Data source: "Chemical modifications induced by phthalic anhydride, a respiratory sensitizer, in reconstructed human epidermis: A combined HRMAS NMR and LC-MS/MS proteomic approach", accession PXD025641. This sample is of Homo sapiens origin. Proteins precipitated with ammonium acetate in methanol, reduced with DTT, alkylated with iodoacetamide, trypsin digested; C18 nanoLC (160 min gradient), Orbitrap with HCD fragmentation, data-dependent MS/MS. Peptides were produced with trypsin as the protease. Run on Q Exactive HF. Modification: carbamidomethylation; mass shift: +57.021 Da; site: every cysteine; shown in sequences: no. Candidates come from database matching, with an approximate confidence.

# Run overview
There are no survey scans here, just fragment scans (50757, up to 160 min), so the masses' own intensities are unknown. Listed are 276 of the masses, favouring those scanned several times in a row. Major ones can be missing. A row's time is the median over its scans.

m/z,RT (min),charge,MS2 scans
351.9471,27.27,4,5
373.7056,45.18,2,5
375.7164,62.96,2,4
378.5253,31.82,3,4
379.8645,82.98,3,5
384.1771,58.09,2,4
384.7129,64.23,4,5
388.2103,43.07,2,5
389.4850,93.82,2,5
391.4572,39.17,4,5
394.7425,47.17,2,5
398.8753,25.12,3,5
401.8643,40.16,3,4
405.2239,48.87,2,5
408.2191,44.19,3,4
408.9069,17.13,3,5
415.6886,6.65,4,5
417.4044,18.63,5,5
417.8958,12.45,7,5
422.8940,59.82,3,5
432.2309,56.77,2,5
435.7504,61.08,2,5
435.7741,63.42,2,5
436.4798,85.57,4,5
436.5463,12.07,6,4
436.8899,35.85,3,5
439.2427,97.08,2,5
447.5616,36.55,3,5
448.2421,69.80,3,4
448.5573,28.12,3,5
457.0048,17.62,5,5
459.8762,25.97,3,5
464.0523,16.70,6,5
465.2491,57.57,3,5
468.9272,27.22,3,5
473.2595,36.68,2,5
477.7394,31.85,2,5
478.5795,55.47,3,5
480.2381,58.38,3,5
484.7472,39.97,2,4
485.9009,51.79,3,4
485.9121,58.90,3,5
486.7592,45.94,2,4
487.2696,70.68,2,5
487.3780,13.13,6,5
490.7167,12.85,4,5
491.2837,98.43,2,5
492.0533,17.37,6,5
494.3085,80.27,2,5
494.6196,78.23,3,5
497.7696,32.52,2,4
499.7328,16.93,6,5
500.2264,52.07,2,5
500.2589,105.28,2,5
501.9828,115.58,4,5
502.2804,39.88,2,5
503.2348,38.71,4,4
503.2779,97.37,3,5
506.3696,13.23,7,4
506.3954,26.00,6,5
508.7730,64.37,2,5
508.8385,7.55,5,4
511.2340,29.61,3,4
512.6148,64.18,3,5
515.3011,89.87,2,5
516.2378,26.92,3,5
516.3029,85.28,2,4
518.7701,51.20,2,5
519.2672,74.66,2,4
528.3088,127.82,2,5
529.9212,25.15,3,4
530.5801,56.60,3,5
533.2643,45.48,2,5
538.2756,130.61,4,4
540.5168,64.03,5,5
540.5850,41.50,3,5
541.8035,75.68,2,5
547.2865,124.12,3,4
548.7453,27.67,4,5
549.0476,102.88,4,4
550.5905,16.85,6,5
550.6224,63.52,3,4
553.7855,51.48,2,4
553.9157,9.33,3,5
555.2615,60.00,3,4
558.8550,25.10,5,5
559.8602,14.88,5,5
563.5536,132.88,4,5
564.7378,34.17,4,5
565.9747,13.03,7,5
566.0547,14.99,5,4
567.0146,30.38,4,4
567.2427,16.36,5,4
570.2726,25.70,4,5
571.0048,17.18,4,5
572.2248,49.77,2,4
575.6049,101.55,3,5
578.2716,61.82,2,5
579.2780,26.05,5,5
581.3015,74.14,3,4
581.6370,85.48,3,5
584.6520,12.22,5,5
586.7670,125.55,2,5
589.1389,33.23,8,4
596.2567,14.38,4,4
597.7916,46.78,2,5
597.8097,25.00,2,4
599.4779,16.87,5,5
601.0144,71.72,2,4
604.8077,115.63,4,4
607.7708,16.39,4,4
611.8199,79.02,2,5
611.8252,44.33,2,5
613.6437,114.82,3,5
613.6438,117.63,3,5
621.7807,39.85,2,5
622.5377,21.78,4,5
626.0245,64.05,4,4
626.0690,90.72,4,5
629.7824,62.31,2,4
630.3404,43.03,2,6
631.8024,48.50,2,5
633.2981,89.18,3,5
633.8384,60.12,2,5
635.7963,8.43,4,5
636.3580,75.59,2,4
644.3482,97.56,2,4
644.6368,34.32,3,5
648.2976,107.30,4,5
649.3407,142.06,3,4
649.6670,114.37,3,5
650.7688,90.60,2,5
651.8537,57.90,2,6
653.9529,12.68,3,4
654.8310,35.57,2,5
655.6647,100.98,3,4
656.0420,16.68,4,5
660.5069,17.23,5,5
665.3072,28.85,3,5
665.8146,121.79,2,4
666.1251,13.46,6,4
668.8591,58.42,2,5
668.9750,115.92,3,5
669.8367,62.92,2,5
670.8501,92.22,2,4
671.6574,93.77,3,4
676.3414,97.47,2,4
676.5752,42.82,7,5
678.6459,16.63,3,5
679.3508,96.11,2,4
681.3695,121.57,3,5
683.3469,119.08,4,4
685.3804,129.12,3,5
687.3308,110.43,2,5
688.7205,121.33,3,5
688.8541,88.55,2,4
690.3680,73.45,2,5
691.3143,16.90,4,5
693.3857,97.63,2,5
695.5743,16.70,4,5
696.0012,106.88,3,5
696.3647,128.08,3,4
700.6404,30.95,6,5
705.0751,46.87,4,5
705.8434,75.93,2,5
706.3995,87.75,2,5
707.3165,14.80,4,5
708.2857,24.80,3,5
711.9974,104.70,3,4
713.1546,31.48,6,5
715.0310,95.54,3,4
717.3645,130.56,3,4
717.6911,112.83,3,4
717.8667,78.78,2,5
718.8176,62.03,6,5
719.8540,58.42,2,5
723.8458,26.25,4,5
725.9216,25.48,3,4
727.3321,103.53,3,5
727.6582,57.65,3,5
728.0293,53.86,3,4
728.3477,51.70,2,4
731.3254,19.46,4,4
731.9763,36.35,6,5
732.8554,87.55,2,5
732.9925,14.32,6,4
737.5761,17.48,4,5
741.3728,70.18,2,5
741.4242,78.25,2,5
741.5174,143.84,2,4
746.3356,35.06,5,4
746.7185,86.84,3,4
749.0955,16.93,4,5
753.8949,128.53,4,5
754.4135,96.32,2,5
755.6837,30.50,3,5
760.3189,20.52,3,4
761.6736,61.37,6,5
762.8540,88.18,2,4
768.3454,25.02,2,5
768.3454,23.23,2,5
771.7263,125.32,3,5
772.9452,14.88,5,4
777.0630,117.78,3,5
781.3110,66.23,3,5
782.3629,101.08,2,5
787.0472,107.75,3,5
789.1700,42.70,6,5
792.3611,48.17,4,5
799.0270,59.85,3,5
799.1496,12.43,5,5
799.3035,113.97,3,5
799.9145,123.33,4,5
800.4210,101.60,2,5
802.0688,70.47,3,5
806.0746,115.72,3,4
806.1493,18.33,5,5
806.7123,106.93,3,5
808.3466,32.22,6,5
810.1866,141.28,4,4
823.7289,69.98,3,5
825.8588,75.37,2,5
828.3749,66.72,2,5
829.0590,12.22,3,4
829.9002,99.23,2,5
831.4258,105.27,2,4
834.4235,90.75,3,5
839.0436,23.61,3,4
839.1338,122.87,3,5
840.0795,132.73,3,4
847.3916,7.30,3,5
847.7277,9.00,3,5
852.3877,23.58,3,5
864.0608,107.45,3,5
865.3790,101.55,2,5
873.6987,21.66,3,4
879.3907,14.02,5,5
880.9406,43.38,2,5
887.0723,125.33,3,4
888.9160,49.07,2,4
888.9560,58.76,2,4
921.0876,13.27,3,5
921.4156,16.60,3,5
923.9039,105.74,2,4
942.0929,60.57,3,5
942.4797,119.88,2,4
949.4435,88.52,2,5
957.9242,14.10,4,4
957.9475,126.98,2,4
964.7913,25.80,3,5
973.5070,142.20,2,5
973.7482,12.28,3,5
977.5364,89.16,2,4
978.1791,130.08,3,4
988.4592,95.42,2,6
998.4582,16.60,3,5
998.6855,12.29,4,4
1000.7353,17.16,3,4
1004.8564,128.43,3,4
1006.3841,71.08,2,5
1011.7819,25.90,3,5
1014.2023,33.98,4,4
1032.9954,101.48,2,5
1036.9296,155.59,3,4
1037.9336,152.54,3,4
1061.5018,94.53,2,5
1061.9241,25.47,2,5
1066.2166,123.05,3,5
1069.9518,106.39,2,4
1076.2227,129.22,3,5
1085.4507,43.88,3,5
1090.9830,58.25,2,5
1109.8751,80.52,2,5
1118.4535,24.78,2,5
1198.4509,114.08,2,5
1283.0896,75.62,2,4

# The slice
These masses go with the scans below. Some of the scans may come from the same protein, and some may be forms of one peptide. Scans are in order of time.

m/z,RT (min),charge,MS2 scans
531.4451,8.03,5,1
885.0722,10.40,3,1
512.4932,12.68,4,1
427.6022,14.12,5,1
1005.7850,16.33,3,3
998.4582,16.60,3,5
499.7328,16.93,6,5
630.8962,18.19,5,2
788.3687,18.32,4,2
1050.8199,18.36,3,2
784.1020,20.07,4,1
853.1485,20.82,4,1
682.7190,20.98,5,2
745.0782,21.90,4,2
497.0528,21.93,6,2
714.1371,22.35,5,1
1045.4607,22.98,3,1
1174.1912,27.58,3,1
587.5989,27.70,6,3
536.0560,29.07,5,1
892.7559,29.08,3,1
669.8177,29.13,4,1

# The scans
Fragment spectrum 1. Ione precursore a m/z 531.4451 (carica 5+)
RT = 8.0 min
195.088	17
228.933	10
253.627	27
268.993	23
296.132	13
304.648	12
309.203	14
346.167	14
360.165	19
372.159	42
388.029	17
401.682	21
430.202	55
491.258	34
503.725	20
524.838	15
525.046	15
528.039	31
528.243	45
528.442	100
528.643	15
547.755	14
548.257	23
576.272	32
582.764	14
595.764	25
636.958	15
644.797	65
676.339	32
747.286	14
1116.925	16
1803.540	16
Ion assignments: 491.258 is y4; 676.339 is y6 +GQ; 547.755 is y10²⁺; 576.272 is y11²⁺ +G; 644.797 is y12²⁺ +H; 430.202 is y12³⁺; 195.088 is b2 +HG; 296.132 is b3 +T; 360.165 is b7²⁺; 503.725 is b10²⁺ +TAD; 401.682 is b8-H2O²⁺; 595.764 is b12-H2O²⁺; 548.257 is y10²⁺ isotope
Assignment: HGTTHGQTADTTRHGHSGHGQSTQR via the M+1 peak
Estimated confidence: 0.65
Alternative assignments: HGTTHGQ(deam)TADTTRHGHSGHGQSTQR, probability 0.15; anything else, probability 0.20
The extra dalton could be deamidation or an isotope peak.
Protein: Filaggrin-2 (FLG2, Q5D862)

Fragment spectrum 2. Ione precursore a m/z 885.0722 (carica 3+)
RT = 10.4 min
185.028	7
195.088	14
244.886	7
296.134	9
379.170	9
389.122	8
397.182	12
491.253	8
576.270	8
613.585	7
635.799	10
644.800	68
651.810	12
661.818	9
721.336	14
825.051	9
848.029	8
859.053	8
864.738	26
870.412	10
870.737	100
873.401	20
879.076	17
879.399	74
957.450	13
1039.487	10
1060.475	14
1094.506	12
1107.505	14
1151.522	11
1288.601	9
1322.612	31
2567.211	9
Ion assignments: 491.253 is y4; 870.412 is y8; 957.450 is y9 +S; 1094.506 is y10 +H; 1151.522 is y11 +G; 576.270 is y11²⁺; 1288.601 is y12 +H; 644.800 is y12²⁺; 1060.475 is y20²⁺; 195.088 is b2 +HG; 296.134 is b3 +T; 397.182 is b4 +T; 635.799 is y12-H2O²⁺; 379.170 is b4-H2O; 879.076 is parent-H2O³⁺; 879.399 is parent-NH3³⁺
Assignment: HGTTHGQ(deam)TADTTRHGHSGHGQSTQR
Estimated confidence: 0.60
Alternative assignments: HGTTHGQTADTTRHGHSGHGQSTQR via the M+1 peak, probability 0.20; HGTTHGQTGDTTRHAHSGHGQSTQR via the M+1 peak, probability 0.05
Protein: Filaggrin-2 (FLG2, Q5D862)

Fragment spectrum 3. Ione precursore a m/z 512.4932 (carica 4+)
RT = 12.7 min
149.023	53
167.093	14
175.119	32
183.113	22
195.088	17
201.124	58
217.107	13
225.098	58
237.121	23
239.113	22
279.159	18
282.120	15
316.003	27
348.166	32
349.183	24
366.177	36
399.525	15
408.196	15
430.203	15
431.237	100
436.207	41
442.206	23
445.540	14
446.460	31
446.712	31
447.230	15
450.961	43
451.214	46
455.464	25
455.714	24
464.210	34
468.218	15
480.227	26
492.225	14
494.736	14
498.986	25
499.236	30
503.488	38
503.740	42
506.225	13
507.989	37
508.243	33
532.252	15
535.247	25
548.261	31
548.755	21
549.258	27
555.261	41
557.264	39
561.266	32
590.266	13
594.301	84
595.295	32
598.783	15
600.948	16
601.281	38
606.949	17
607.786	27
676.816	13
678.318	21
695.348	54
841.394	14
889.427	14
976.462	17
Ion assignments: 175.119 is y1 +R; 431.237 is y4 +GQA; 594.301 is y5 +Y; 695.348 is y6 +T; 889.427 is y8 +GH; 976.462 is y9 +S; 557.264 is y10²⁺ +H; 607.786 is y11²⁺ +T; 451.214 is y12³⁺ +H; 480.227 is y13³⁺ +S; 532.252 is y15³⁺ +GV; 841.394 is y16²⁺ +S; 561.266 is y16³⁺; 606.949 is y17³⁺ +H; 455.464 is y17⁴⁺; 366.177 is b3 +EVH; 676.816 is b13²⁺; 548.261 is y10-H2O²⁺; 548.755 is y10-NH3²⁺; 598.783 is y11-H2O²⁺; 348.166 is b3-H2O; 492.225 is b5-H2O; 678.318 is b7-H2O; 408.196 is b8-H2O²⁺; 201.124 is a2; 507.989 is parent-H2O⁴⁺; 167.093 is int(GH-CO); 195.088 is int(GH); 225.098 is int(HS); 239.113 is int(HT); 282.120 is int(HSG); 455.714 is y17⁴⁺ isotope; 508.243 is parent-H2O⁴⁺ isotope; 549.258 is y10-NH3²⁺ isotope
Assignment: EVHSGVSHTHSGHTYGQAR
Estimated confidence: 0.99
Protein: Filaggrin-2 (FLG2, Q5D862)

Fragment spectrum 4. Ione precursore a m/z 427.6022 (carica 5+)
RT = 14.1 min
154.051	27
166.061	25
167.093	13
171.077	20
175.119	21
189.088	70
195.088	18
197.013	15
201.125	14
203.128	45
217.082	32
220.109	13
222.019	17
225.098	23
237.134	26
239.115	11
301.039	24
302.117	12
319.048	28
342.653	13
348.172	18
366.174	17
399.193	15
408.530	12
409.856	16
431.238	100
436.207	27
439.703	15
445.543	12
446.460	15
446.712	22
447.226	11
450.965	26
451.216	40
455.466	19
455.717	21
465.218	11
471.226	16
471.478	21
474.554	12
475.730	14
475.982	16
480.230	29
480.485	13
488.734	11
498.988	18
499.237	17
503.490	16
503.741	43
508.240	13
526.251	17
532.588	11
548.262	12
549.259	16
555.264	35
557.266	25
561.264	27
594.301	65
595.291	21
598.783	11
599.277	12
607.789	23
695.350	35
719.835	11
Compared with scan 3, the neutral mass is about 87.03 Da heavier. Recurring here: that scan's y4, y5, y6, y10²⁺, y11²⁺, y12³⁺, y13³⁺ and y16³⁺.
Ion assignments: 175.119 is y1 +R; 431.238 is y4 +GQA; 594.301 is y5 +Y; 695.350 is y6 +T; 488.734 is y9²⁺ +SGH; 557.266 is y10²⁺ +H; 607.789 is y11²⁺ +T; 451.216 is y12³⁺ +H; 719.835 is y13²⁺ +S; 480.230 is y13³⁺; 561.264 is y16³⁺ +SGV; 217.082 is b2 +SE; 548.262 is y10-H2O²⁺; 598.783 is y11-H2O²⁺; 599.277 is y11-NH3²⁺; 189.088 is a2
Assignment: SEVHSGVSHTHSGHTYGQAR
Estimated confidence: 0.99
Protein: Filaggrin-2 (FLG2, Q5D862)

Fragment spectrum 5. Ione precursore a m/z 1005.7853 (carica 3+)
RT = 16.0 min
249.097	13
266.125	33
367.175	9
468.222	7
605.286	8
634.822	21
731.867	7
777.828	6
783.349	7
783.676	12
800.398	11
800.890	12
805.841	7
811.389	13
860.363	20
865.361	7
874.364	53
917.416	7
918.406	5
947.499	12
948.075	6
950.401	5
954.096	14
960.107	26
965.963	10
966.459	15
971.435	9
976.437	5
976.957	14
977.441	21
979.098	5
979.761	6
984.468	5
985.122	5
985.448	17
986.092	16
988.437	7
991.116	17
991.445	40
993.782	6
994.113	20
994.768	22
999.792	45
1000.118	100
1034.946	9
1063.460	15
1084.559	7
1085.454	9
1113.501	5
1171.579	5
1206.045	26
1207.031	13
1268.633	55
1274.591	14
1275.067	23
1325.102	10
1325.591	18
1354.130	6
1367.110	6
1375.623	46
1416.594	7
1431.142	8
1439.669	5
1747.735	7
Ion assignments: 947.499 is y9; 1084.559 is y10 +H; 1171.579 is y11 +S; 1268.633 is y12 +P; 634.822 is y12²⁺; 731.867 is y14²⁺ +GH; 800.398 is y15²⁺ +H; 976.957 is y18²⁺ +TTE(na); 1113.501 is y21²⁺ +TGD; 1206.045 is y23²⁺ +GQ; 1274.591 is y24²⁺ +H; 1325.102 is y25²⁺ +T; 1375.623 is y26²⁺ +T; 1439.669 is y27²⁺ +Q; 960.107 is y27³⁺; 266.125 is b2 +HQ; 367.175 is b3 +T; 468.222 is b4 +T; 605.286 is b5 +H; 1063.460 is b10; 1416.594 is b13 +TTE(na); 805.841 is b15²⁺ +HG; 1747.735 is b16 +H; 874.364 is b16²⁺; 1034.946 is b19²⁺ +PSH; 917.416 is y17-H2O²⁺; 1367.110 is y26-NH3²⁺; 1431.142 is y27-NH3²⁺; 249.097 is b2-NH3; 865.361 is b16-H2O²⁺; 999.792 is parent-H2O³⁺; 1000.118 is parent-NH3³⁺
Assignment: HQTTHGQTGDTTEHGHPSHGQTIQTGSR, carrying a sodium ion in place of a proton (+21.982 Da) at an undetermined site
Estimated confidence: 0.90
Protein: Filaggrin-2 (FLG2, Q5D862)

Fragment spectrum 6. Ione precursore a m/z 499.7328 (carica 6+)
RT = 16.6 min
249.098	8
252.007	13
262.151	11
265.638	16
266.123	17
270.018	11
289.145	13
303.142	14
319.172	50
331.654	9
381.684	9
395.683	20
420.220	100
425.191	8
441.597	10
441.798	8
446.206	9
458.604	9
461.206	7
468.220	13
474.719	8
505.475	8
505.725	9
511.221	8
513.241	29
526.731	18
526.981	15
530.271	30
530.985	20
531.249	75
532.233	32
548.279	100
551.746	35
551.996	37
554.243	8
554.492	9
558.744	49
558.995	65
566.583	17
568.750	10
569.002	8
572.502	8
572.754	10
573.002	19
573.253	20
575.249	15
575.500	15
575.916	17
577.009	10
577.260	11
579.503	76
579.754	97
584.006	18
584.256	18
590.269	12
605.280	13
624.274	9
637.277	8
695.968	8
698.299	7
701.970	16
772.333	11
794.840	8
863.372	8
Relative to scan 5, this peptide measures about 21.98 Da lighter. Recurring here: that scan's b2, b4 and b5. Moved by the same mass, divided by the ion's charge: that scan's b15²⁺ to 794.840, b16²⁺ to 863.372.
Ion assignments: 262.151 is y2 +SR; 319.172 is y3 +G; 420.220 is y4 +T; 548.279 is y5 +Q; 266.123 is b2 +HQ; 468.220 is b4 +TT; 605.280 is b5 +H; 303.142 is b5²⁺; 331.654 is b6²⁺ +G; 395.683 is b7²⁺ +Q; 446.206 is b8²⁺ +T; 474.719 is b9²⁺ +G; 532.233 is b10²⁺ +D; 511.221 is b14³⁺; 794.840 is b15²⁺ +G; 863.372 is b16²⁺ +H; 575.916 is b16³⁺; 637.277 is b18³⁺ +PS; 701.970 is b20³⁺ +HG; 530.271 is y5-H2O; 531.249 is y5-NH3; 265.638 is y5-H2O²⁺; 249.098 is b2-NH3; 624.274 is b12-H2O²⁺
Assignment: HQTTHGQTGDTTEHGHPSHGQTIQTGSR
Estimated confidence: 0.99
Protein: Filaggrin-2 (FLG2, Q5D862)

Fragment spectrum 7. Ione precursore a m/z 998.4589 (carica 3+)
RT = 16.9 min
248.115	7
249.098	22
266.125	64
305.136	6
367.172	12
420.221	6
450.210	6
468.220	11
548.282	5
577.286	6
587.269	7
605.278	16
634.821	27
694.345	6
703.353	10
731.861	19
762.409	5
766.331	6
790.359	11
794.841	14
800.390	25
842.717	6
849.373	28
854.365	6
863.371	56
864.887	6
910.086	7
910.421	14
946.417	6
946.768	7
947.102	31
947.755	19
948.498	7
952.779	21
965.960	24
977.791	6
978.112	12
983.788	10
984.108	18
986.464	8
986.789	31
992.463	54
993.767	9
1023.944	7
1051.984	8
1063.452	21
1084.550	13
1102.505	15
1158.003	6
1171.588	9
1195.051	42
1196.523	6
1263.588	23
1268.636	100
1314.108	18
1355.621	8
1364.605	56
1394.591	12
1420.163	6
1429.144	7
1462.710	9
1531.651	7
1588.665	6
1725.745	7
Same neutral mass as scan 6, in a different charge state and at about the same time. Recurring here: scan 6's b2, b4, b5, b15²⁺, b16²⁺, y4 and y5.
Ion assignments: 420.221 is y4; 548.282 is y5 +Q; 762.409 is y7 +TI; 1084.550 is y10 +HGQ; 1171.588 is y11 +S; 1268.636 is y12 +P; 634.821 is y12²⁺; 703.353 is y13²⁺ +H; 1462.710 is y14 +G; 731.861 is y14²⁺; 800.390 is y15²⁺ +H; 965.960 is y18²⁺ +TTE; 1051.984 is y20²⁺ +GD; 1102.505 is y21²⁺ +T; 1195.051 is y23²⁺ +GQ; 1263.588 is y24²⁺ +H; 1314.108 is y25²⁺ +T; 910.086 is y26³⁺ +T; 266.125 is b2 +HQ; 367.172 is b3 +T; 468.220 is b4 +T; 605.278 is b5 +H; 790.359 is b7 +GQ; 1063.452 is b10 +TGD; 1394.591 is b13 +TTE; 1531.651 is b14 +H; 766.331 is b14²⁺; 1588.665 is b15 +G; 794.841 is b15²⁺; 1725.745 is b16 +H; 863.371 is b16²⁺; 1023.944 is b19²⁺ +PSH; 577.286 is y11-H2O²⁺; 694.345 is y13-H2O²⁺; 1355.621 is y26-H2O²⁺; 248.115 is b2-H2O; 249.098 is b2-NH3; 450.210 is b4-H2O; 587.269 is b5-H2O; 854.365 is b16-H2O²⁺; 946.417 is b18-H2O²⁺; 1158.003 is b22-H2O²⁺; 992.463 is parent-H2O³⁺; 910.421 is y26³⁺ isotope
Assignment: HQTTHGQTGDTTEHGHPSHGQTIQTGSR
Estimated confidence: 0.99
Protein: Filaggrin-2 (FLG2, Q5D862)

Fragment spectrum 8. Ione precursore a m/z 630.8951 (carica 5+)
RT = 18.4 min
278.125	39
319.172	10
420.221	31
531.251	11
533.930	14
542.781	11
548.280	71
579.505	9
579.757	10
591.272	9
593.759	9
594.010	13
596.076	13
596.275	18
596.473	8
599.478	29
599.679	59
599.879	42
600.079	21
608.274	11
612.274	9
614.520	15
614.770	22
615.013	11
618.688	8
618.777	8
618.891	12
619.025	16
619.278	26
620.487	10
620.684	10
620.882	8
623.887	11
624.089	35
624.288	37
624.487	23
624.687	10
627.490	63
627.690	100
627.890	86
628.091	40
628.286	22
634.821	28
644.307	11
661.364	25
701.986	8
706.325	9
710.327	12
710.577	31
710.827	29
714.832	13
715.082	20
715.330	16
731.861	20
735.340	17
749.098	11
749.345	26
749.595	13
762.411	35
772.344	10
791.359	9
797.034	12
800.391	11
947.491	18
Ion assignments: 319.172 is y3 +GSR; 420.221 is y4 +T; 548.280 is y5 +Q; 661.364 is y6 +I; 762.411 is y7 +T; 947.491 is y9 +GQ; 542.781 is y10²⁺ +H; 634.821 is y12²⁺ +PS; 731.861 is y14²⁺ +GH; 800.391 is y15²⁺ +H; 533.930 is y15³⁺; 644.307 is y18³⁺ +TTE; 735.340 is y21³⁺ +TGD; 599.478 is y28⁵⁺; 531.251 is y5-NH3; 278.125 is b2-NH3; 608.274 is b5-NH3; 627.490 is parent-NH3⁵⁺; 599.679 is y28⁵⁺ isotope; 599.879 is y28⁵⁺ 2nd isotope; 600.079 is y28⁵⁺ 3rd isotope; 627.690 is parent-NH3⁵⁺ isotope; 627.890 is parent-NH3⁵⁺ 2nd isotope; 628.091 is parent-NH3⁵⁺ 3rd isotope
Assignment: R(cit)HQTTHGQTGDTTEHGHPSHGQTIQTGSR
Estimated confidence: 0.40
Alternative assignments: anything else, probability 0.60
Protein: Filaggrin-2 (FLG2, Q5D862), if the peptide is right

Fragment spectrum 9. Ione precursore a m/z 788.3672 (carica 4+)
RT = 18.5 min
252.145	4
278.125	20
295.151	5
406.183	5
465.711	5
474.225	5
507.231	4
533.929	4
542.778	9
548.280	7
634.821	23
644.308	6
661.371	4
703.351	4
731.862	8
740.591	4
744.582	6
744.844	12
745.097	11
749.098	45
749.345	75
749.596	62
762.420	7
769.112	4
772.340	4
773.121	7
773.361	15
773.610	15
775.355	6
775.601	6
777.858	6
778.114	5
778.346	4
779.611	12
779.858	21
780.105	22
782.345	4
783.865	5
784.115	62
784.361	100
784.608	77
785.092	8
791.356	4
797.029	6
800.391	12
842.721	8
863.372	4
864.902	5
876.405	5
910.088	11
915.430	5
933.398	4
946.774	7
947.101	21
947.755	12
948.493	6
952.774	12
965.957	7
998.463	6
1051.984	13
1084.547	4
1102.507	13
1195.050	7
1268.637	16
Against scan 7, the neutral mass is about 157.08 Da heavier. Shared peaks include scan 7's y13²⁺, y14²⁺, y15²⁺, y18²⁺, y20²⁺, y21²⁺, y23²⁺ and y26³⁺.
Ion assignments: 548.280 is y5; 661.371 is y6 +I; 1084.547 is y10; 542.778 is y10²⁺; 1268.637 is y12 +PS; 634.821 is y12²⁺; 703.351 is y13²⁺ +H; 731.862 is y14²⁺ +G; 800.391 is y15²⁺ +H; 533.929 is y15³⁺; 864.902 is y16²⁺ +E; 915.430 is y17²⁺ +T; 965.957 is y18²⁺ +T; 644.308 is y18³⁺; 1051.984 is y20²⁺ +GD; 1102.507 is y21²⁺ +T; 1195.050 is y23²⁺ +GQ; 842.721 is y24³⁺ +H; 876.405 is y25³⁺ +T; 910.088 is y26³⁺ +T; 952.774 is y27³⁺ +Q; 998.463 is y28³⁺ +H; 749.098 is y28⁴⁺; 295.151 is b2 +R(cit)H; 474.225 is b8²⁺; 278.125 is b2-NH3; 406.183 is b3-NH3; 507.231 is b4-NH3; 465.711 is b8-NH3²⁺; 933.398 is b17-NH3²⁺; 783.865 is parent-H2O⁴⁺; 784.115 is parent-NH3⁴⁺; 749.345 is y28⁴⁺ isotope; 749.596 is y28⁴⁺ 2nd isotope; 784.361 is parent-NH3⁴⁺ isotope; 784.608 is parent-NH3⁴⁺ 2nd isotope
Assignment: R(cit)HQTTHGQTGDTTEHGHPSHGQTIQTGSR
Estimated confidence: 0.90
Protein: Filaggrin-2 (FLG2, Q5D862)

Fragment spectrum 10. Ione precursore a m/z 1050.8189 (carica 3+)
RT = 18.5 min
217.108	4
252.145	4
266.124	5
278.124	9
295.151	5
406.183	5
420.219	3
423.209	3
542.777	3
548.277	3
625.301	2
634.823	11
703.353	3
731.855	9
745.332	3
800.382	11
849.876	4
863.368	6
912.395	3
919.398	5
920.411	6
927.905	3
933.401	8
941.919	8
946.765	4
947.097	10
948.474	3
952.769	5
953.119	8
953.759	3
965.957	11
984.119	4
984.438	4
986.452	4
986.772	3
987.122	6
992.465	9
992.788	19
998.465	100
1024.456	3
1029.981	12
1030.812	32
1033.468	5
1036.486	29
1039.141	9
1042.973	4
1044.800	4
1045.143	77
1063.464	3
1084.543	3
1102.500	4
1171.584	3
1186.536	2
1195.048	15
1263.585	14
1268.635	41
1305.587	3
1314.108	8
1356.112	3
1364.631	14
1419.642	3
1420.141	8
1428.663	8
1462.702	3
Same neutral mass as scan 9, in a different charge state and at about the same time. Shared peaks include scan 9's y12, y12²⁺, y13²⁺, y14²⁺, y15²⁺, y18²⁺, y23²⁺ and y27³⁺.
Ion assignments: 420.219 is y4; 548.277 is y5 +Q; 1084.543 is y10; 542.777 is y10²⁺; 1171.584 is y11 +S; 1268.635 is y12 +P; 634.823 is y12²⁺; 703.353 is y13²⁺ +H; 1462.702 is y14 +G; 731.855 is y14²⁺; 800.382 is y15²⁺ +H; 965.957 is y18²⁺ +TTE; 1195.048 is y23²⁺; 1263.585 is y24²⁺ +H; 1314.108 is y25²⁺ +T; 1364.631 is y26²⁺ +T; 1428.663 is y27²⁺ +Q; 952.769 is y27³⁺; 295.151 is b2 +R(cit)H; 423.209 is b3 +Q; 625.301 is b5 +TT; 941.919 is b17²⁺; 1102.500 is b20²⁺ +PSH; 1042.973 is y20-H2O²⁺; 1186.536 is y23-NH3²⁺; 1305.587 is y25-NH3²⁺; 1356.112 is y26-NH3²⁺; 1419.642 is y27-H2O²⁺; 1420.141 is y27-NH3²⁺; 278.124 is b2-NH3; 406.183 is b3-NH3; 745.332 is b6-NH3; 933.401 is b17-NH3²⁺; 1044.800 is parent-H2O³⁺; 1045.143 is parent-NH3³⁺; 266.124 is int(HQ)
Assignment: R(cit)HQTTHGQTGDTTEHGHPSHGQTIQTGSR
Estimated confidence: 0.90
Protein: Filaggrin-2 (FLG2, Q5D862)

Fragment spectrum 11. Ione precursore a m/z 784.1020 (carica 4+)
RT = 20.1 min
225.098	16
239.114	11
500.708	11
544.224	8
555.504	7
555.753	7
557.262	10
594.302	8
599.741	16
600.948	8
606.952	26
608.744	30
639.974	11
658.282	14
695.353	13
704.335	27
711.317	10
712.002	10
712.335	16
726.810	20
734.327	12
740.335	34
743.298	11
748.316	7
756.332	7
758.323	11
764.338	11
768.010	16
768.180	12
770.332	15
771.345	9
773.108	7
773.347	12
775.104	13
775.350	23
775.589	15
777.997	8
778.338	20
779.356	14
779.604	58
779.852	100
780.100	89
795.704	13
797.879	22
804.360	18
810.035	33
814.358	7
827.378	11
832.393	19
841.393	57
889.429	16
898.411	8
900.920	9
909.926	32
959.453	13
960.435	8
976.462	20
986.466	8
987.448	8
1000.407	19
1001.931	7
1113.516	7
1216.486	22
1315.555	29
Compared with scan 4, this peptide measures about 999.40 Da heavier. Shared peaks include that scan's y5, y6 and y10²⁺. Shifted by that mass: that scan's b2 to 1216.486 (b12 here).
Ion assignments: 594.302 is y5; 695.353 is y6 +T; 889.429 is y8 +GH; 976.462 is y9 +S; 1113.516 is y10 +H; 557.262 is y10²⁺; 797.879 is y15²⁺; 841.393 is y16²⁺ +S; 909.926 is y17²⁺ +H; 606.952 is y17³⁺; 959.453 is y18²⁺ +V; 639.974 is y18³⁺; 712.002 is y20³⁺ +SE; 779.356 is y22³⁺ +SD; 711.317 is b7; 1000.407 is b10 +SSD; 500.708 is b10²⁺; 544.224 is b11²⁺ +S; 1216.486 is b12 +E; 608.744 is b12²⁺; 1315.555 is b13 +V; 658.282 is b13²⁺; 726.810 is b14²⁺ +H; 770.332 is b15²⁺ +S; 768.010 is b23³⁺; 900.920 is y17-H2O²⁺; 599.741 is b12-H2O²⁺; 1001.931 is b20-H2O²⁺; 779.604 is parent-H2O⁴⁺; 779.852 is parent-NH3⁴⁺; 225.098 is int(HS); 239.114 is int(HT); 712.335 is y20³⁺ isotope; 780.100 is parent-NH3⁴⁺ isotope
Assignment: RGSGHSESSDSEVHSGVSHTHSGHTYGQAR
Estimated confidence: 0.90
Protein: Filaggrin-2 (FLG2, Q5D862)

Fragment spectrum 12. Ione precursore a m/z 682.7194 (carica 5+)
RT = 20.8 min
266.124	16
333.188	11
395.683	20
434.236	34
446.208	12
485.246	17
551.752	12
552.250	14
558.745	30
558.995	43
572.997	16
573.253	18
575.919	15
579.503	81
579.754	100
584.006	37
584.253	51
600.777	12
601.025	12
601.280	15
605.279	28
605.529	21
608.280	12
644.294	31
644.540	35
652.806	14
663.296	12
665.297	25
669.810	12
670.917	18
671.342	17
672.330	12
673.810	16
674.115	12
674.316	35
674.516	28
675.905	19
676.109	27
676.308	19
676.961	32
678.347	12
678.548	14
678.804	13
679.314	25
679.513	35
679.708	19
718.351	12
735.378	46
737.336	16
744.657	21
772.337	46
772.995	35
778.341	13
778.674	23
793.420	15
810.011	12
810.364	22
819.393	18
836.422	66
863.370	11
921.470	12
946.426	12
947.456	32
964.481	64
Ion assignments: 333.188 is y3 +TGR; 434.236 is y4 +T; 678.347 is y6 +SR(cit); 735.378 is y7 +G; 836.422 is y8 +T; 964.481 is y9 +Q; 266.124 is b2 +HQ; 605.279 is b5 +TTH; 395.683 is b7²⁺ +GQ; 446.208 is b8²⁺ +T; 863.370 is b16²⁺; 575.919 is b16³⁺; 744.657 is b21³⁺; 778.341 is b22³⁺ +T; 718.351 is y7-NH3; 819.393 is y8-NH3; 947.456 is y9-NH3; 644.294 is b6-H2O; 679.314 is parent-NH3⁵⁺; 608.280 is int(PSHGQT); 679.513 is parent-NH3⁵⁺ isotope; 778.674 is b22³⁺ isotope
Assignment: HQTTHGQTGDTTEHGHPSHGQTIQTGSR(cit)TTGR
Estimated confidence: 0.40
Alternative assignments: anything else, probability 0.60
Protein: Filaggrin-2 (FLG2, Q5D862), if the peptide is right

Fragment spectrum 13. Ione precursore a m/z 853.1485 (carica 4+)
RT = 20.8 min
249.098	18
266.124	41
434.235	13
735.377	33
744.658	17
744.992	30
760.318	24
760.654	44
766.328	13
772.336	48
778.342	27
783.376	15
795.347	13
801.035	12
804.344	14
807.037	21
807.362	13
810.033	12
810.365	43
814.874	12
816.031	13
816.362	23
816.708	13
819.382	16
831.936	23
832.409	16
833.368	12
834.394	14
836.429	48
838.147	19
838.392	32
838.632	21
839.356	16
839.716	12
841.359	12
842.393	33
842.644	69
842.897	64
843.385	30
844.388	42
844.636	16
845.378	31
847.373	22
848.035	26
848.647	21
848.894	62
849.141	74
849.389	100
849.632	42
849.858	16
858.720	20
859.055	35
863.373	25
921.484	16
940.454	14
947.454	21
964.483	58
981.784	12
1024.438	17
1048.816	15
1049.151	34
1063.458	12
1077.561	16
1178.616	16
Ion assignments: 434.235 is y4; 735.377 is y7 +GSR(cit); 836.429 is y8 +T; 964.483 is y9 +Q; 1077.561 is y10 +I; 1178.616 is y11 +T; 1048.816 is y30³⁺; 266.124 is b2 +HQ; 1063.458 is b10; 766.328 is b14²⁺; 863.373 is b16²⁺ +GH; 744.658 is b21³⁺; 778.342 is b22³⁺ +T; 816.031 is b23³⁺ +I; 858.720 is b24³⁺ +Q; 947.454 is y9-NH3; 249.098 is b2-NH3; 848.647 is parent-H2O⁴⁺; 848.894 is parent-NH3⁴⁺; 744.992 is b21³⁺ isotope; 816.362 is b23³⁺ isotope; 849.141 is parent-NH3⁴⁺ isotope; 849.389 is parent-NH3⁴⁺ 2nd isotope; 859.055 is b24³⁺ isotope; 1049.151 is y30³⁺ isotope
Assignment: HQTTHGQTGDTTEHGHPSHGQTIQTGSR(cit)TTGR
Estimated confidence: 0.40
Alternative assignments: anything else, probability 0.60
Protein: Filaggrin-2 (FLG2, Q5D862), if the peptide is right

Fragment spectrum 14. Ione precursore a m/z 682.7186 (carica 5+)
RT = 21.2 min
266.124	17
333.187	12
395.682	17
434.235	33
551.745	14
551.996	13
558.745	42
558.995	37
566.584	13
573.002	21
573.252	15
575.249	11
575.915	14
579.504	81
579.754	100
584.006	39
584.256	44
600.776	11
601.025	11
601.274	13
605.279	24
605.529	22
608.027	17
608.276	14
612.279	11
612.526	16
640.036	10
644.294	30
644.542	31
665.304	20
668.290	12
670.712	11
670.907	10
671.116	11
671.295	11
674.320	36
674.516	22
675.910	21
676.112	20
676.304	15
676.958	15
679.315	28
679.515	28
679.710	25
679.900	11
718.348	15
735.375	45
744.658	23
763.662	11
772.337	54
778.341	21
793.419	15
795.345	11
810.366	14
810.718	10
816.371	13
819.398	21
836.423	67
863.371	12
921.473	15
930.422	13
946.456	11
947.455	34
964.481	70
Ion assignments: 333.187 is y3 +TGR; 434.235 is y4 +T; 735.375 is y7 +GSR(cit); 836.423 is y8 +T; 964.481 is y9 +Q; 266.124 is b2 +HQ; 605.279 is b5 +TTH; 395.682 is b7²⁺ +GQ; 863.371 is b16²⁺; 575.915 is b16³⁺; 744.658 is b21³⁺; 778.341 is b22³⁺ +T; 718.348 is y7-NH3; 819.398 is y8-NH3; 947.455 is y9-NH3; 644.294 is b6-H2O; 930.422 is b9-H2O; 679.315 is parent-NH3⁵⁺; 608.276 is int(PSHGQT); 679.515 is parent-NH3⁵⁺ isotope; 679.710 is parent-NH3⁵⁺ 2nd isotope
Assignment: HQTTHGQTGDTTEHGHPSHGQTIQTGSR(cit)TTGR
Estimated confidence: 0.40
Alternative assignments: anything else, probability 0.60
Protein: Filaggrin-2 (FLG2, Q5D862), if the peptide is right

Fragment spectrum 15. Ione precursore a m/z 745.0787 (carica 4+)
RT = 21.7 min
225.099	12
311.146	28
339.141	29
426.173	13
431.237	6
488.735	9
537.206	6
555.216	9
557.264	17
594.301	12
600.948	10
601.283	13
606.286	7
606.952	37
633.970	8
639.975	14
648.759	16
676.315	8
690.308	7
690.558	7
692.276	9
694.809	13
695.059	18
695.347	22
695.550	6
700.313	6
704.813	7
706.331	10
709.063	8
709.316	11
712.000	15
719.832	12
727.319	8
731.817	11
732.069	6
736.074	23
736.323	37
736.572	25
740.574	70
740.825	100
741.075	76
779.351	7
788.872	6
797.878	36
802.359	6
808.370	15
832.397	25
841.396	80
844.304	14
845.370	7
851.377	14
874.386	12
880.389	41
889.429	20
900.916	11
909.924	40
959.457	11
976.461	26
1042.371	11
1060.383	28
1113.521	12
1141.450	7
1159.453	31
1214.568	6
Relative to scan 11, the neutral mass is about 156.09 Da lighter. The peaks in common include that scan's y15²⁺, y16²⁺, y17²⁺, y17³⁺, y18²⁺, y18³⁺, y20³⁺ and y22³⁺. Shifted by that mass, divided by the ion's charge: scan 11's b7 to 555.216 (b6 here), b10 to 844.304 (b9 here), b12 to 1060.383 (b11 here), b13 to 1159.453 (b12 here), b14²⁺ to 648.759 (b13²⁺ here).
Ion assignments: 431.237 is y4; 594.301 is y5 +Y; 695.347 is y6 +T; 889.429 is y8 +GH; 976.461 is y9 +S; 488.735 is y9²⁺; 1113.521 is y10 +H; 557.264 is y10²⁺; 1214.568 is y11 +T; 676.315 is y12²⁺ +H; 719.832 is y13²⁺ +S; 797.878 is y15²⁺ +GV; 841.396 is y16²⁺ +S; 909.924 is y17²⁺ +H; 606.952 is y17³⁺; 959.457 is y18²⁺ +V; 639.975 is y18³⁺; 712.000 is y20³⁺ +SE; 779.351 is y22³⁺ +SD; 808.370 is y23³⁺ +S; 851.377 is y24³⁺ +E; 880.389 is y25³⁺ +S; 694.809 is y26⁴⁺ +H; 709.063 is y27⁴⁺ +G; 339.141 is b4; 426.173 is b5 +S; 555.216 is b6 +E; 844.304 is b9 +SSD; 1060.383 is b11 +SE; 1159.453 is b12 +V; 648.759 is b13²⁺ +H; 692.276 is b14²⁺ +S; 788.872 is y15-H2O²⁺; 900.916 is y17-H2O²⁺; 537.206 is b6-H2O; 1042.371 is b11-H2O; 1141.450 is b12-H2O; 311.146 is a4; 740.574 is parent-H2O⁴⁺; 740.825 is parent-NH3⁴⁺; 225.099 is int(HS); 695.059 is y26⁴⁺ isotope; 709.316 is y27⁴⁺ isotope; 741.075 is parent-NH3⁴⁺ isotope
Assignment: GSGHSESSDSEVHSGVSHTHSGHTYGQAR
Estimated confidence: 0.99
Protein: Filaggrin-2 (FLG2, Q5D862)

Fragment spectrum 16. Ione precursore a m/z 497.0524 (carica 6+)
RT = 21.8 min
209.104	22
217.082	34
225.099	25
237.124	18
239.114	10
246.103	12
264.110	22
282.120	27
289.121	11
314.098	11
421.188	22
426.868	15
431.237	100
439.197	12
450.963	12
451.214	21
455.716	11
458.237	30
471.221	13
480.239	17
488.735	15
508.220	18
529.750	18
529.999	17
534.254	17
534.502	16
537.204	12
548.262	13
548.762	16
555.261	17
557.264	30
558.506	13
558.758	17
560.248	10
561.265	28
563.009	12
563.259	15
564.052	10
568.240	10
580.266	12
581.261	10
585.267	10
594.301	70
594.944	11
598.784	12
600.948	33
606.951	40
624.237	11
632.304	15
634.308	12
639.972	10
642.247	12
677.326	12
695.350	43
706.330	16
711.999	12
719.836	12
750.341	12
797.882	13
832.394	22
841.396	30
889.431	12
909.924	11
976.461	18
The same neutral mass as scan 15, in a different charge state and at about the same time. The peaks in common include scan 15's y10²⁺, y13²⁺, y15²⁺, y16²⁺, y17²⁺, y17³⁺, y18³⁺ and y20³⁺.
Ion assignments: 431.237 is y4; 594.301 is y5 +Y; 695.350 is y6 +T; 889.431 is y8 +GH; 976.461 is y9 +S; 488.735 is y9²⁺; 557.264 is y10²⁺ +H; 451.214 is y12³⁺ +HT; 719.836 is y13²⁺ +S; 797.882 is y15²⁺ +GV; 841.396 is y16²⁺ +S; 561.265 is y16³⁺; 909.924 is y17²⁺ +H; 606.951 is y17³⁺; 639.972 is y18³⁺ +V; 711.999 is y20³⁺ +SE; 750.341 is y21³⁺ +D; 642.247 is b7; 548.262 is y10-H2O²⁺; 598.784 is y11-H2O²⁺; 537.204 is b6-H2O; 624.237 is b7-H2O; 217.082 is int(SE); 225.099 is int(HS); 239.114 is int(HT); 264.110 is int(SGH-H2O); 282.120 is int(SGH); 548.762 is y10-H2O²⁺ isotope
Assignment: GSGHSESSDSEVHSGVSHTHSGHTYGQAR
Estimated confidence: 0.98
Protein: Filaggrin-2 (FLG2, Q5D862)

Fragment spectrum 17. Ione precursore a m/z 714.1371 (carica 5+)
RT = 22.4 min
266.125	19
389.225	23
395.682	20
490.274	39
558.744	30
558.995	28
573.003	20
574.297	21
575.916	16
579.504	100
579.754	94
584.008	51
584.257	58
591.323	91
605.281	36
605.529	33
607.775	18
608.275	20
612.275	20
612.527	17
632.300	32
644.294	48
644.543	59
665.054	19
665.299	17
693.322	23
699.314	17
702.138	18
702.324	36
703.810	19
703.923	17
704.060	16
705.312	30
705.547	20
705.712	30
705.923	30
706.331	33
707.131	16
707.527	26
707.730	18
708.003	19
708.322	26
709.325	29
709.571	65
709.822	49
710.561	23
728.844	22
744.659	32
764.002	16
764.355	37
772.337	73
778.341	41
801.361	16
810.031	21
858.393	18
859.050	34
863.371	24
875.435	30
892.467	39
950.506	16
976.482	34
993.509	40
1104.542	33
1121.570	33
Ion assignments: 266.125 is b2 +HQ; 605.281 is b5 +TTH; 395.682 is b7²⁺ +GQ; 863.371 is b16²⁺; 575.916 is b16³⁺; 744.659 is b21³⁺; 778.341 is b22³⁺ +T; 859.050 is b24³⁺ +IQ(deam); 644.294 is b6-H2O
Assignment: HQTTHGQTGDTTEHGHPSHGQTIQ(deam)TGSRTTGRR via the M+1 peak
Estimated confidence: 0.20
Alternative assignments: HQTTHGQTGDTTEHGHPSHGQ(deam)TIQTGSRTTGRR via the M+1 peak, probability 0.20; HQTTHGQTGDTTEHGHPSHGQTIQTGSRTTGRR via the M+2 peak, probability 0.15; anything else, probability 0.45
The extra dalton could be deamidation or an isotope peak.
Protein: Filaggrin-2 (FLG2, Q5D862), if the peptide is right

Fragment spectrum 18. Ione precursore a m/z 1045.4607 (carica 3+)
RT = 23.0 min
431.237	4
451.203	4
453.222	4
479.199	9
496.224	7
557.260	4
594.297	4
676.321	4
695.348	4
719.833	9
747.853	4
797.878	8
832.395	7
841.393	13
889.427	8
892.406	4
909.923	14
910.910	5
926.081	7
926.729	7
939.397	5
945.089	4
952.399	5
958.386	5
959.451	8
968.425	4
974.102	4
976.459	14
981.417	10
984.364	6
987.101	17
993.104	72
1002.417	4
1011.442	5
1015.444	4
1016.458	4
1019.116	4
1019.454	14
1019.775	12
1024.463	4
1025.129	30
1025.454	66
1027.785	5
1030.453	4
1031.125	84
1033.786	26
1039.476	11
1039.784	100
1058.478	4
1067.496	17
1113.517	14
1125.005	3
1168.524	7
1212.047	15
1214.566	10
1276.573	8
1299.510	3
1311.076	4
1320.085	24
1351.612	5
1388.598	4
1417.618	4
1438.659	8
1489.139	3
Against scan 11, this peptide measures about 0.98 Da heavier. Recurring here: that scan's y8, y9, y10, y10²⁺, y15²⁺, y16²⁺, y17²⁺ and y18²⁺.
Ion assignments: 431.237 is y4; 594.297 is y5 +Y; 695.348 is y6 +T; 832.395 is y7 +H; 889.427 is y8 +G; 976.459 is y9 +S; 1113.517 is y10 +H; 557.260 is y10²⁺; 1214.566 is y11 +T; 1351.612 is y12 +H; 676.321 is y12²⁺; 1438.659 is y13 +S; 719.833 is y13²⁺; 797.878 is y15²⁺ +GV; 841.393 is y16²⁺ +S; 909.923 is y17²⁺ +H; 959.451 is y18²⁺ +V; 1067.496 is y20²⁺ +SE; 1125.005 is y21²⁺ +D; 1168.524 is y22²⁺ +S; 1212.047 is y23²⁺ +S; 1276.573 is y24²⁺ +E; 1320.085 is y25²⁺ +S; 1388.598 is y26²⁺ +H; 1489.139 is y29²⁺ +GSG; 993.104 is y29³⁺; 496.224 is b5; 1011.442 is b20²⁺; 1058.478 is y20-H2O²⁺; 1311.076 is y25-H2O²⁺; 479.199 is b5-NH3; 984.364 is b10-NH3; 1299.510 is b13-NH3; 952.399 is b19-NH3²⁺; 1002.417 is b20-H2O²⁺; 1039.784 is parent-NH3³⁺
Assignment: R(cit)GSGHSESSDSEVHSGVSHTHSGHTYGQAR
Estimated confidence: 0.90
Protein: Filaggrin-2 (FLG2, Q5D862)

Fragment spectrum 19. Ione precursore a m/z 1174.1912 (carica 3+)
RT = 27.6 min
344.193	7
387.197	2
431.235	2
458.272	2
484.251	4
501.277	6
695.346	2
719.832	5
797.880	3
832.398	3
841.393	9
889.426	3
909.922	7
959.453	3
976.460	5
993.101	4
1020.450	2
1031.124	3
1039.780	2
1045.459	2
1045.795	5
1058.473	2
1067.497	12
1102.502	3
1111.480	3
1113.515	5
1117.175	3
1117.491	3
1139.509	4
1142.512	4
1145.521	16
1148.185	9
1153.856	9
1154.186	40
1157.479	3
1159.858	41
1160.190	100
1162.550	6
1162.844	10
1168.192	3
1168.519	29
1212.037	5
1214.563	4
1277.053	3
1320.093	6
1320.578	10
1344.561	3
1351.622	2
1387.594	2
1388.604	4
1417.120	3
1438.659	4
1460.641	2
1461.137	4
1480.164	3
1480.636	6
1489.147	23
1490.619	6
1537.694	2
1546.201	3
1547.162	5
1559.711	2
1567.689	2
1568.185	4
Ion assignments: 431.235 is y4; 695.346 is y6 +TY; 832.398 is y7 +H; 889.426 is y8 +G; 976.460 is y9 +S; 1113.515 is y10 +H; 1214.563 is y11 +T; 1351.622 is y12 +H; 1438.659 is y13 +S; 719.832 is y13²⁺; 797.880 is y15²⁺ +GV; 841.393 is y16²⁺ +S; 909.922 is y17²⁺ +H; 959.453 is y18²⁺ +V; 1067.497 is y20²⁺ +SE; 1168.519 is y22²⁺ +SD; 1212.037 is y23²⁺ +S; 1320.093 is y25²⁺ +SE; 1388.604 is y26²⁺ +H; 1417.120 is y27²⁺ +G; 1460.641 is y28²⁺ +S; 1489.147 is y29²⁺ +G; 484.251 is b10²⁺; 1058.473 is y20-H2O²⁺; 1480.636 is y29-NH3²⁺; 1461.137 is y28²⁺ isotope
Assignment: TAGRRGSGHSESSDSEVHSGVSHTHSGHTYGQAR via the M+2 peak
Estimated confidence: 0.90
Protein: Filaggrin-2 (FLG2, Q5D862)

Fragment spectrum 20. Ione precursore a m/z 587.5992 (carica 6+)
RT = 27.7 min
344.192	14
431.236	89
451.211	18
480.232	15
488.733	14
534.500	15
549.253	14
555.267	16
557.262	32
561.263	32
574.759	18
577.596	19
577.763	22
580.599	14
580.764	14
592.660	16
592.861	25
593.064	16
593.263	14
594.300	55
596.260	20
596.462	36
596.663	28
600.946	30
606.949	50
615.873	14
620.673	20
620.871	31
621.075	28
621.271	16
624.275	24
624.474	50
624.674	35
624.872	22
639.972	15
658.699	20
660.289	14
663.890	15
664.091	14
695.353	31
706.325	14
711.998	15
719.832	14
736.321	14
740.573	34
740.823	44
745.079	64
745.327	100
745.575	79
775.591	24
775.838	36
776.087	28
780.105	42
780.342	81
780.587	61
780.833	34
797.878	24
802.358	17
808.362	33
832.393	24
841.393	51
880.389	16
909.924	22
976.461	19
Ion assignments: 431.236 is y4; 594.300 is y5 +Y; 695.353 is y6 +T; 976.461 is y9 +SGH; 488.733 is y9²⁺; 557.262 is y10²⁺ +H; 451.211 is y12³⁺ +HT; 719.832 is y13²⁺ +S; 797.878 is y15²⁺ +GV; 841.393 is y16²⁺ +S; 561.263 is y16³⁺; 909.924 is y17²⁺ +H; 606.949 is y17³⁺; 639.972 is y18³⁺ +V; 711.998 is y20³⁺ +SE; 808.362 is y23³⁺ +SSD; 880.389 is y25³⁺ +SE
Assignment: TAGRRGSGHSESSDSEVHSGVSHTHSGHTYGQAR via the M+2 peak
Estimated confidence: 0.90
Protein: Filaggrin-2 (FLG2, Q5D862)

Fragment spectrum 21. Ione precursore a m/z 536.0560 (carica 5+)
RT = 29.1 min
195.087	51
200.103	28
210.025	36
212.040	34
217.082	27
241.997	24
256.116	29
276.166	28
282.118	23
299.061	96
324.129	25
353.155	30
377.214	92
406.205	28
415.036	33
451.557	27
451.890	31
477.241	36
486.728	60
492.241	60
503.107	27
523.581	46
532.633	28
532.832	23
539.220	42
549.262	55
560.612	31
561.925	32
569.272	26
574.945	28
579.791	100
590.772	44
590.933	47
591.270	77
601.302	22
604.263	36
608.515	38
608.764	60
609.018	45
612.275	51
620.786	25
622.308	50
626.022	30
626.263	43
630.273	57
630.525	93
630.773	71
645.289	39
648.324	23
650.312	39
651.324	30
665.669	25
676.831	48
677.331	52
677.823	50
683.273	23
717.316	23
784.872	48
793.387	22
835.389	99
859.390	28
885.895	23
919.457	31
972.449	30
Ion assignments: 276.166 is y2 +TR; 377.214 is y3 +T; 492.241 is y4 +D; 549.262 is y5 +G; 650.312 is y6 +T; 835.389 is y8 +GQ; 972.449 is y9 +H; 486.728 is y9²⁺; 622.308 is y12²⁺ +GTI; 793.387 is y15²⁺ +GR(cit)Q; 574.945 is y16³⁺ +H; 353.155 is b3 +SQH; 539.220 is b5 +GE; 683.273 is b7 +SG; 677.331 is y13-H2O²⁺; 677.823 is y13-NH3²⁺; 784.872 is y15-NH3²⁺; 324.129 is int(HGE)
Assignment: SQHGESGSAIHGR(cit)QGTIHGQTGDTTR
Estimated confidence: 0.85
Alternative assignments: anything else, probability 0.15
Protein: Filaggrin-2 (FLG2, Q5D862)

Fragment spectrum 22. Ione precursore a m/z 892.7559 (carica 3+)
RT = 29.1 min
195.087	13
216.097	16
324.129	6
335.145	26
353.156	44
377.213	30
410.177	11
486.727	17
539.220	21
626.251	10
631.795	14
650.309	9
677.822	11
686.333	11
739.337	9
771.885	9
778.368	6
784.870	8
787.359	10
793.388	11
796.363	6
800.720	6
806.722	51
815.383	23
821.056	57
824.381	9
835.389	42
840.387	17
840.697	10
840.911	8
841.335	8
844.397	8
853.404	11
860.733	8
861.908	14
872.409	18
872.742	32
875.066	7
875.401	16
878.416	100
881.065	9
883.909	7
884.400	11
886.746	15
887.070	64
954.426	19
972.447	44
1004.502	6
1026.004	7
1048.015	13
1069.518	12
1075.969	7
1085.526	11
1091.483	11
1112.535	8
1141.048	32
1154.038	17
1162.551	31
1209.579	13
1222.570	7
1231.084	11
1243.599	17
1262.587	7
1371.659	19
Same neutral mass as scan 21, in a different charge state and at about the same time. Shared peaks include that scan's b3, b5, y3, y6, y8, y9, y9²⁺ and y15²⁺.
Ion assignments: 377.213 is y3 +TTR; 650.309 is y6 +TGD; 778.368 is y7 +Q; 835.389 is y8 +G; 972.447 is y9 +H; 486.727 is y9²⁺; 1085.526 is y10 +I; 1243.599 is y12 +GT; 1371.659 is y13 +Q; 686.333 is y13²⁺; 793.388 is y15²⁺ +GR(cit); 861.908 is y16²⁺ +H; 1026.004 is y20²⁺; 1069.518 is y21²⁺ +S; 1162.551 is y23²⁺ +GE; 1231.084 is y24²⁺ +H; 821.056 is y24³⁺; 216.097 is b2 +SQ; 353.156 is b3 +H; 410.177 is b4 +G; 539.220 is b5 +E; 626.251 is b6 +S; 841.335 is b9 +GSA; 954.426 is b10 +I; 1091.483 is b11 +H; 796.363 is b16²⁺; 677.822 is y13-NH3²⁺; 784.870 is y15-NH3²⁺; 853.404 is y16-NH3²⁺; 1154.038 is y23-NH3²⁺; 1222.570 is y24-NH3²⁺; 335.145 is b3-H2O; 787.359 is b16-H2O²⁺; 844.397 is b17-NH3²⁺; 886.746 is parent-H2O³⁺; 887.070 is parent-NH3³⁺; 195.087 is int(HG); 324.129 is int(HGE)
Assignment: SQHGESGSAIHGR(cit)QGTIHGQTGDTTR
Estimated confidence: 0.90
Protein: Filaggrin-2 (FLG2, Q5D862)

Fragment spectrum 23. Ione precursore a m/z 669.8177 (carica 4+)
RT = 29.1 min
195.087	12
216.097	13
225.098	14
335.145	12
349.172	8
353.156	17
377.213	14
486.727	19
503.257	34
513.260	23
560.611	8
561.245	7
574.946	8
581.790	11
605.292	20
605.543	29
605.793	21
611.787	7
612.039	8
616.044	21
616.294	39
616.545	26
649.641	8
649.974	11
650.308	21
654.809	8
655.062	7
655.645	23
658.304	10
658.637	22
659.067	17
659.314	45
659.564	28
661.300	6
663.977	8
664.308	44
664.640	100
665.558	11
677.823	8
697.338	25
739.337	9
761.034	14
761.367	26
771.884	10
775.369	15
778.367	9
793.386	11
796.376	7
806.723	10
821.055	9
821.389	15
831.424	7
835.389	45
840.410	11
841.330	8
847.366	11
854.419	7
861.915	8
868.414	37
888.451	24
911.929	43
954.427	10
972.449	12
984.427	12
Ion assignments: 377.213 is y3 +TTR; 650.308 is y6 +TGD; 778.367 is y7 +Q; 835.389 is y8 +G; 972.449 is y9 +H; 486.727 is y9²⁺; 793.386 is y15²⁺; 861.915 is y16²⁺ +H; 574.946 is y16³⁺; 775.369 is y23³⁺; 821.055 is y24³⁺ +H; 616.044 is y24⁴⁺; 216.097 is b2 +SQ; 353.156 is b3 +H; 954.427 is b10; 677.823 is y13-NH3²⁺; 335.145 is b3-H2O; 665.558 is parent-NH3⁴⁺; 616.294 is y24⁴⁺ isotope; 616.545 is y24⁴⁺ 2nd isotope; 821.389 is y24³⁺ isotope
Assignment: SQHGESGSAIHGR(cit)QGTIHGQTGDTTR
Estimated confidence: 0.30
Alternative assignments: SQHGESGSAIHGRQ(deam)GTIHGQTGDTTR, probability 0.05; anything else, probability 0.65
The fragments leave the site open.
Protein: Filaggrin-2 (FLG2, Q5D862), if the peptide is right

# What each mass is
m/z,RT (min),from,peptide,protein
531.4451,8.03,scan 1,HGTTHGQTADTTRHGHSGHGQSTQR via the M+1 peak (uncertain),FLG2
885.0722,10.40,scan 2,HGTTHGQ(deam)TADTTRHGHSGHGQSTQR (uncertain),FLG2
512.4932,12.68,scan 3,EVHSGVSHTHSGHTYGQAR,FLG2
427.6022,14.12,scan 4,SEVHSGVSHTHSGHTYGQAR,FLG2
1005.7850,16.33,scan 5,"HQTTHGQTGDTTEHGHPSHGQTIQTGSR plus a sodium ion in place of a proton (+21.982 Da), site not determined",FLG2
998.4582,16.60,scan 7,HQTTHGQTGDTTEHGHPSHGQTIQTGSR,FLG2
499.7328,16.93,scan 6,HQTTHGQTGDTTEHGHPSHGQTIQTGSR,FLG2
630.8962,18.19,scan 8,R(cit)HQTTHGQTGDTTEHGHPSHGQTIQTGSR (only a guess),"FLG2, if the peptide is right"
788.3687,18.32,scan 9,R(cit)HQTTHGQTGDTTEHGHPSHGQTIQTGSR,FLG2
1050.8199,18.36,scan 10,R(cit)HQTTHGQTGDTTEHGHPSHGQTIQTGSR,FLG2
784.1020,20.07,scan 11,RGSGHSESSDSEVHSGVSHTHSGHTYGQAR,FLG2
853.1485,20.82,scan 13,HQTTHGQTGDTTEHGHPSHGQTIQTGSR(cit)TTGR (only a guess),"FLG2, if the peptide is right"
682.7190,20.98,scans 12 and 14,HQTTHGQTGDTTEHGHPSHGQTIQTGSR(cit)TTGR (only a guess),"FLG2, if the peptide is right"
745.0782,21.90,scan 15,GSGHSESSDSEVHSGVSHTHSGHTYGQAR,FLG2
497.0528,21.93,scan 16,GSGHSESSDSEVHSGVSHTHSGHTYGQAR,FLG2
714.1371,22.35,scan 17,HQTTHGQTGDTTEHGHPSHGQTIQ(deam)TGSRTTGRR via the M+1 peak (only a guess),"FLG2, if the peptide is right"
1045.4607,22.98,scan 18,R(cit)GSGHSESSDSEVHSGVSHTHSGHTYGQAR,FLG2
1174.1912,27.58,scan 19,TAGRRGSGHSESSDSEVHSGVSHTHSGHTYGQAR via the M+2 peak,FLG2
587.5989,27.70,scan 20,TAGRRGSGHSESSDSEVHSGVSHTHSGHTYGQAR via the M+2 peak,FLG2
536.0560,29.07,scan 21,SQHGESGSAIHGR(cit)QGTIHGQTGDTTR,FLG2
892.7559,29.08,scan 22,SQHGESGSAIHGR(cit)QGTIHGQTGDTTR,FLG2
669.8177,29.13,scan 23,SQHGESGSAIHGR(cit)QGTIHGQTGDTTR (only a guess),"FLG2, if the peptide is right"

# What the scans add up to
- Scans 1, 2, 3, 4, 5, 6, 7, 9, 10, 11, 15, 16, 18, 19, 20, 21 and 22: 9 peptides of Filaggrin-2 (FLG2, Q5D862). These scans cover residues 1918-1946, 1994-2018 and 2097-2156 of its 2391 residues. Scans 8, 12, 13, 14, 17 and 23 may belong here too.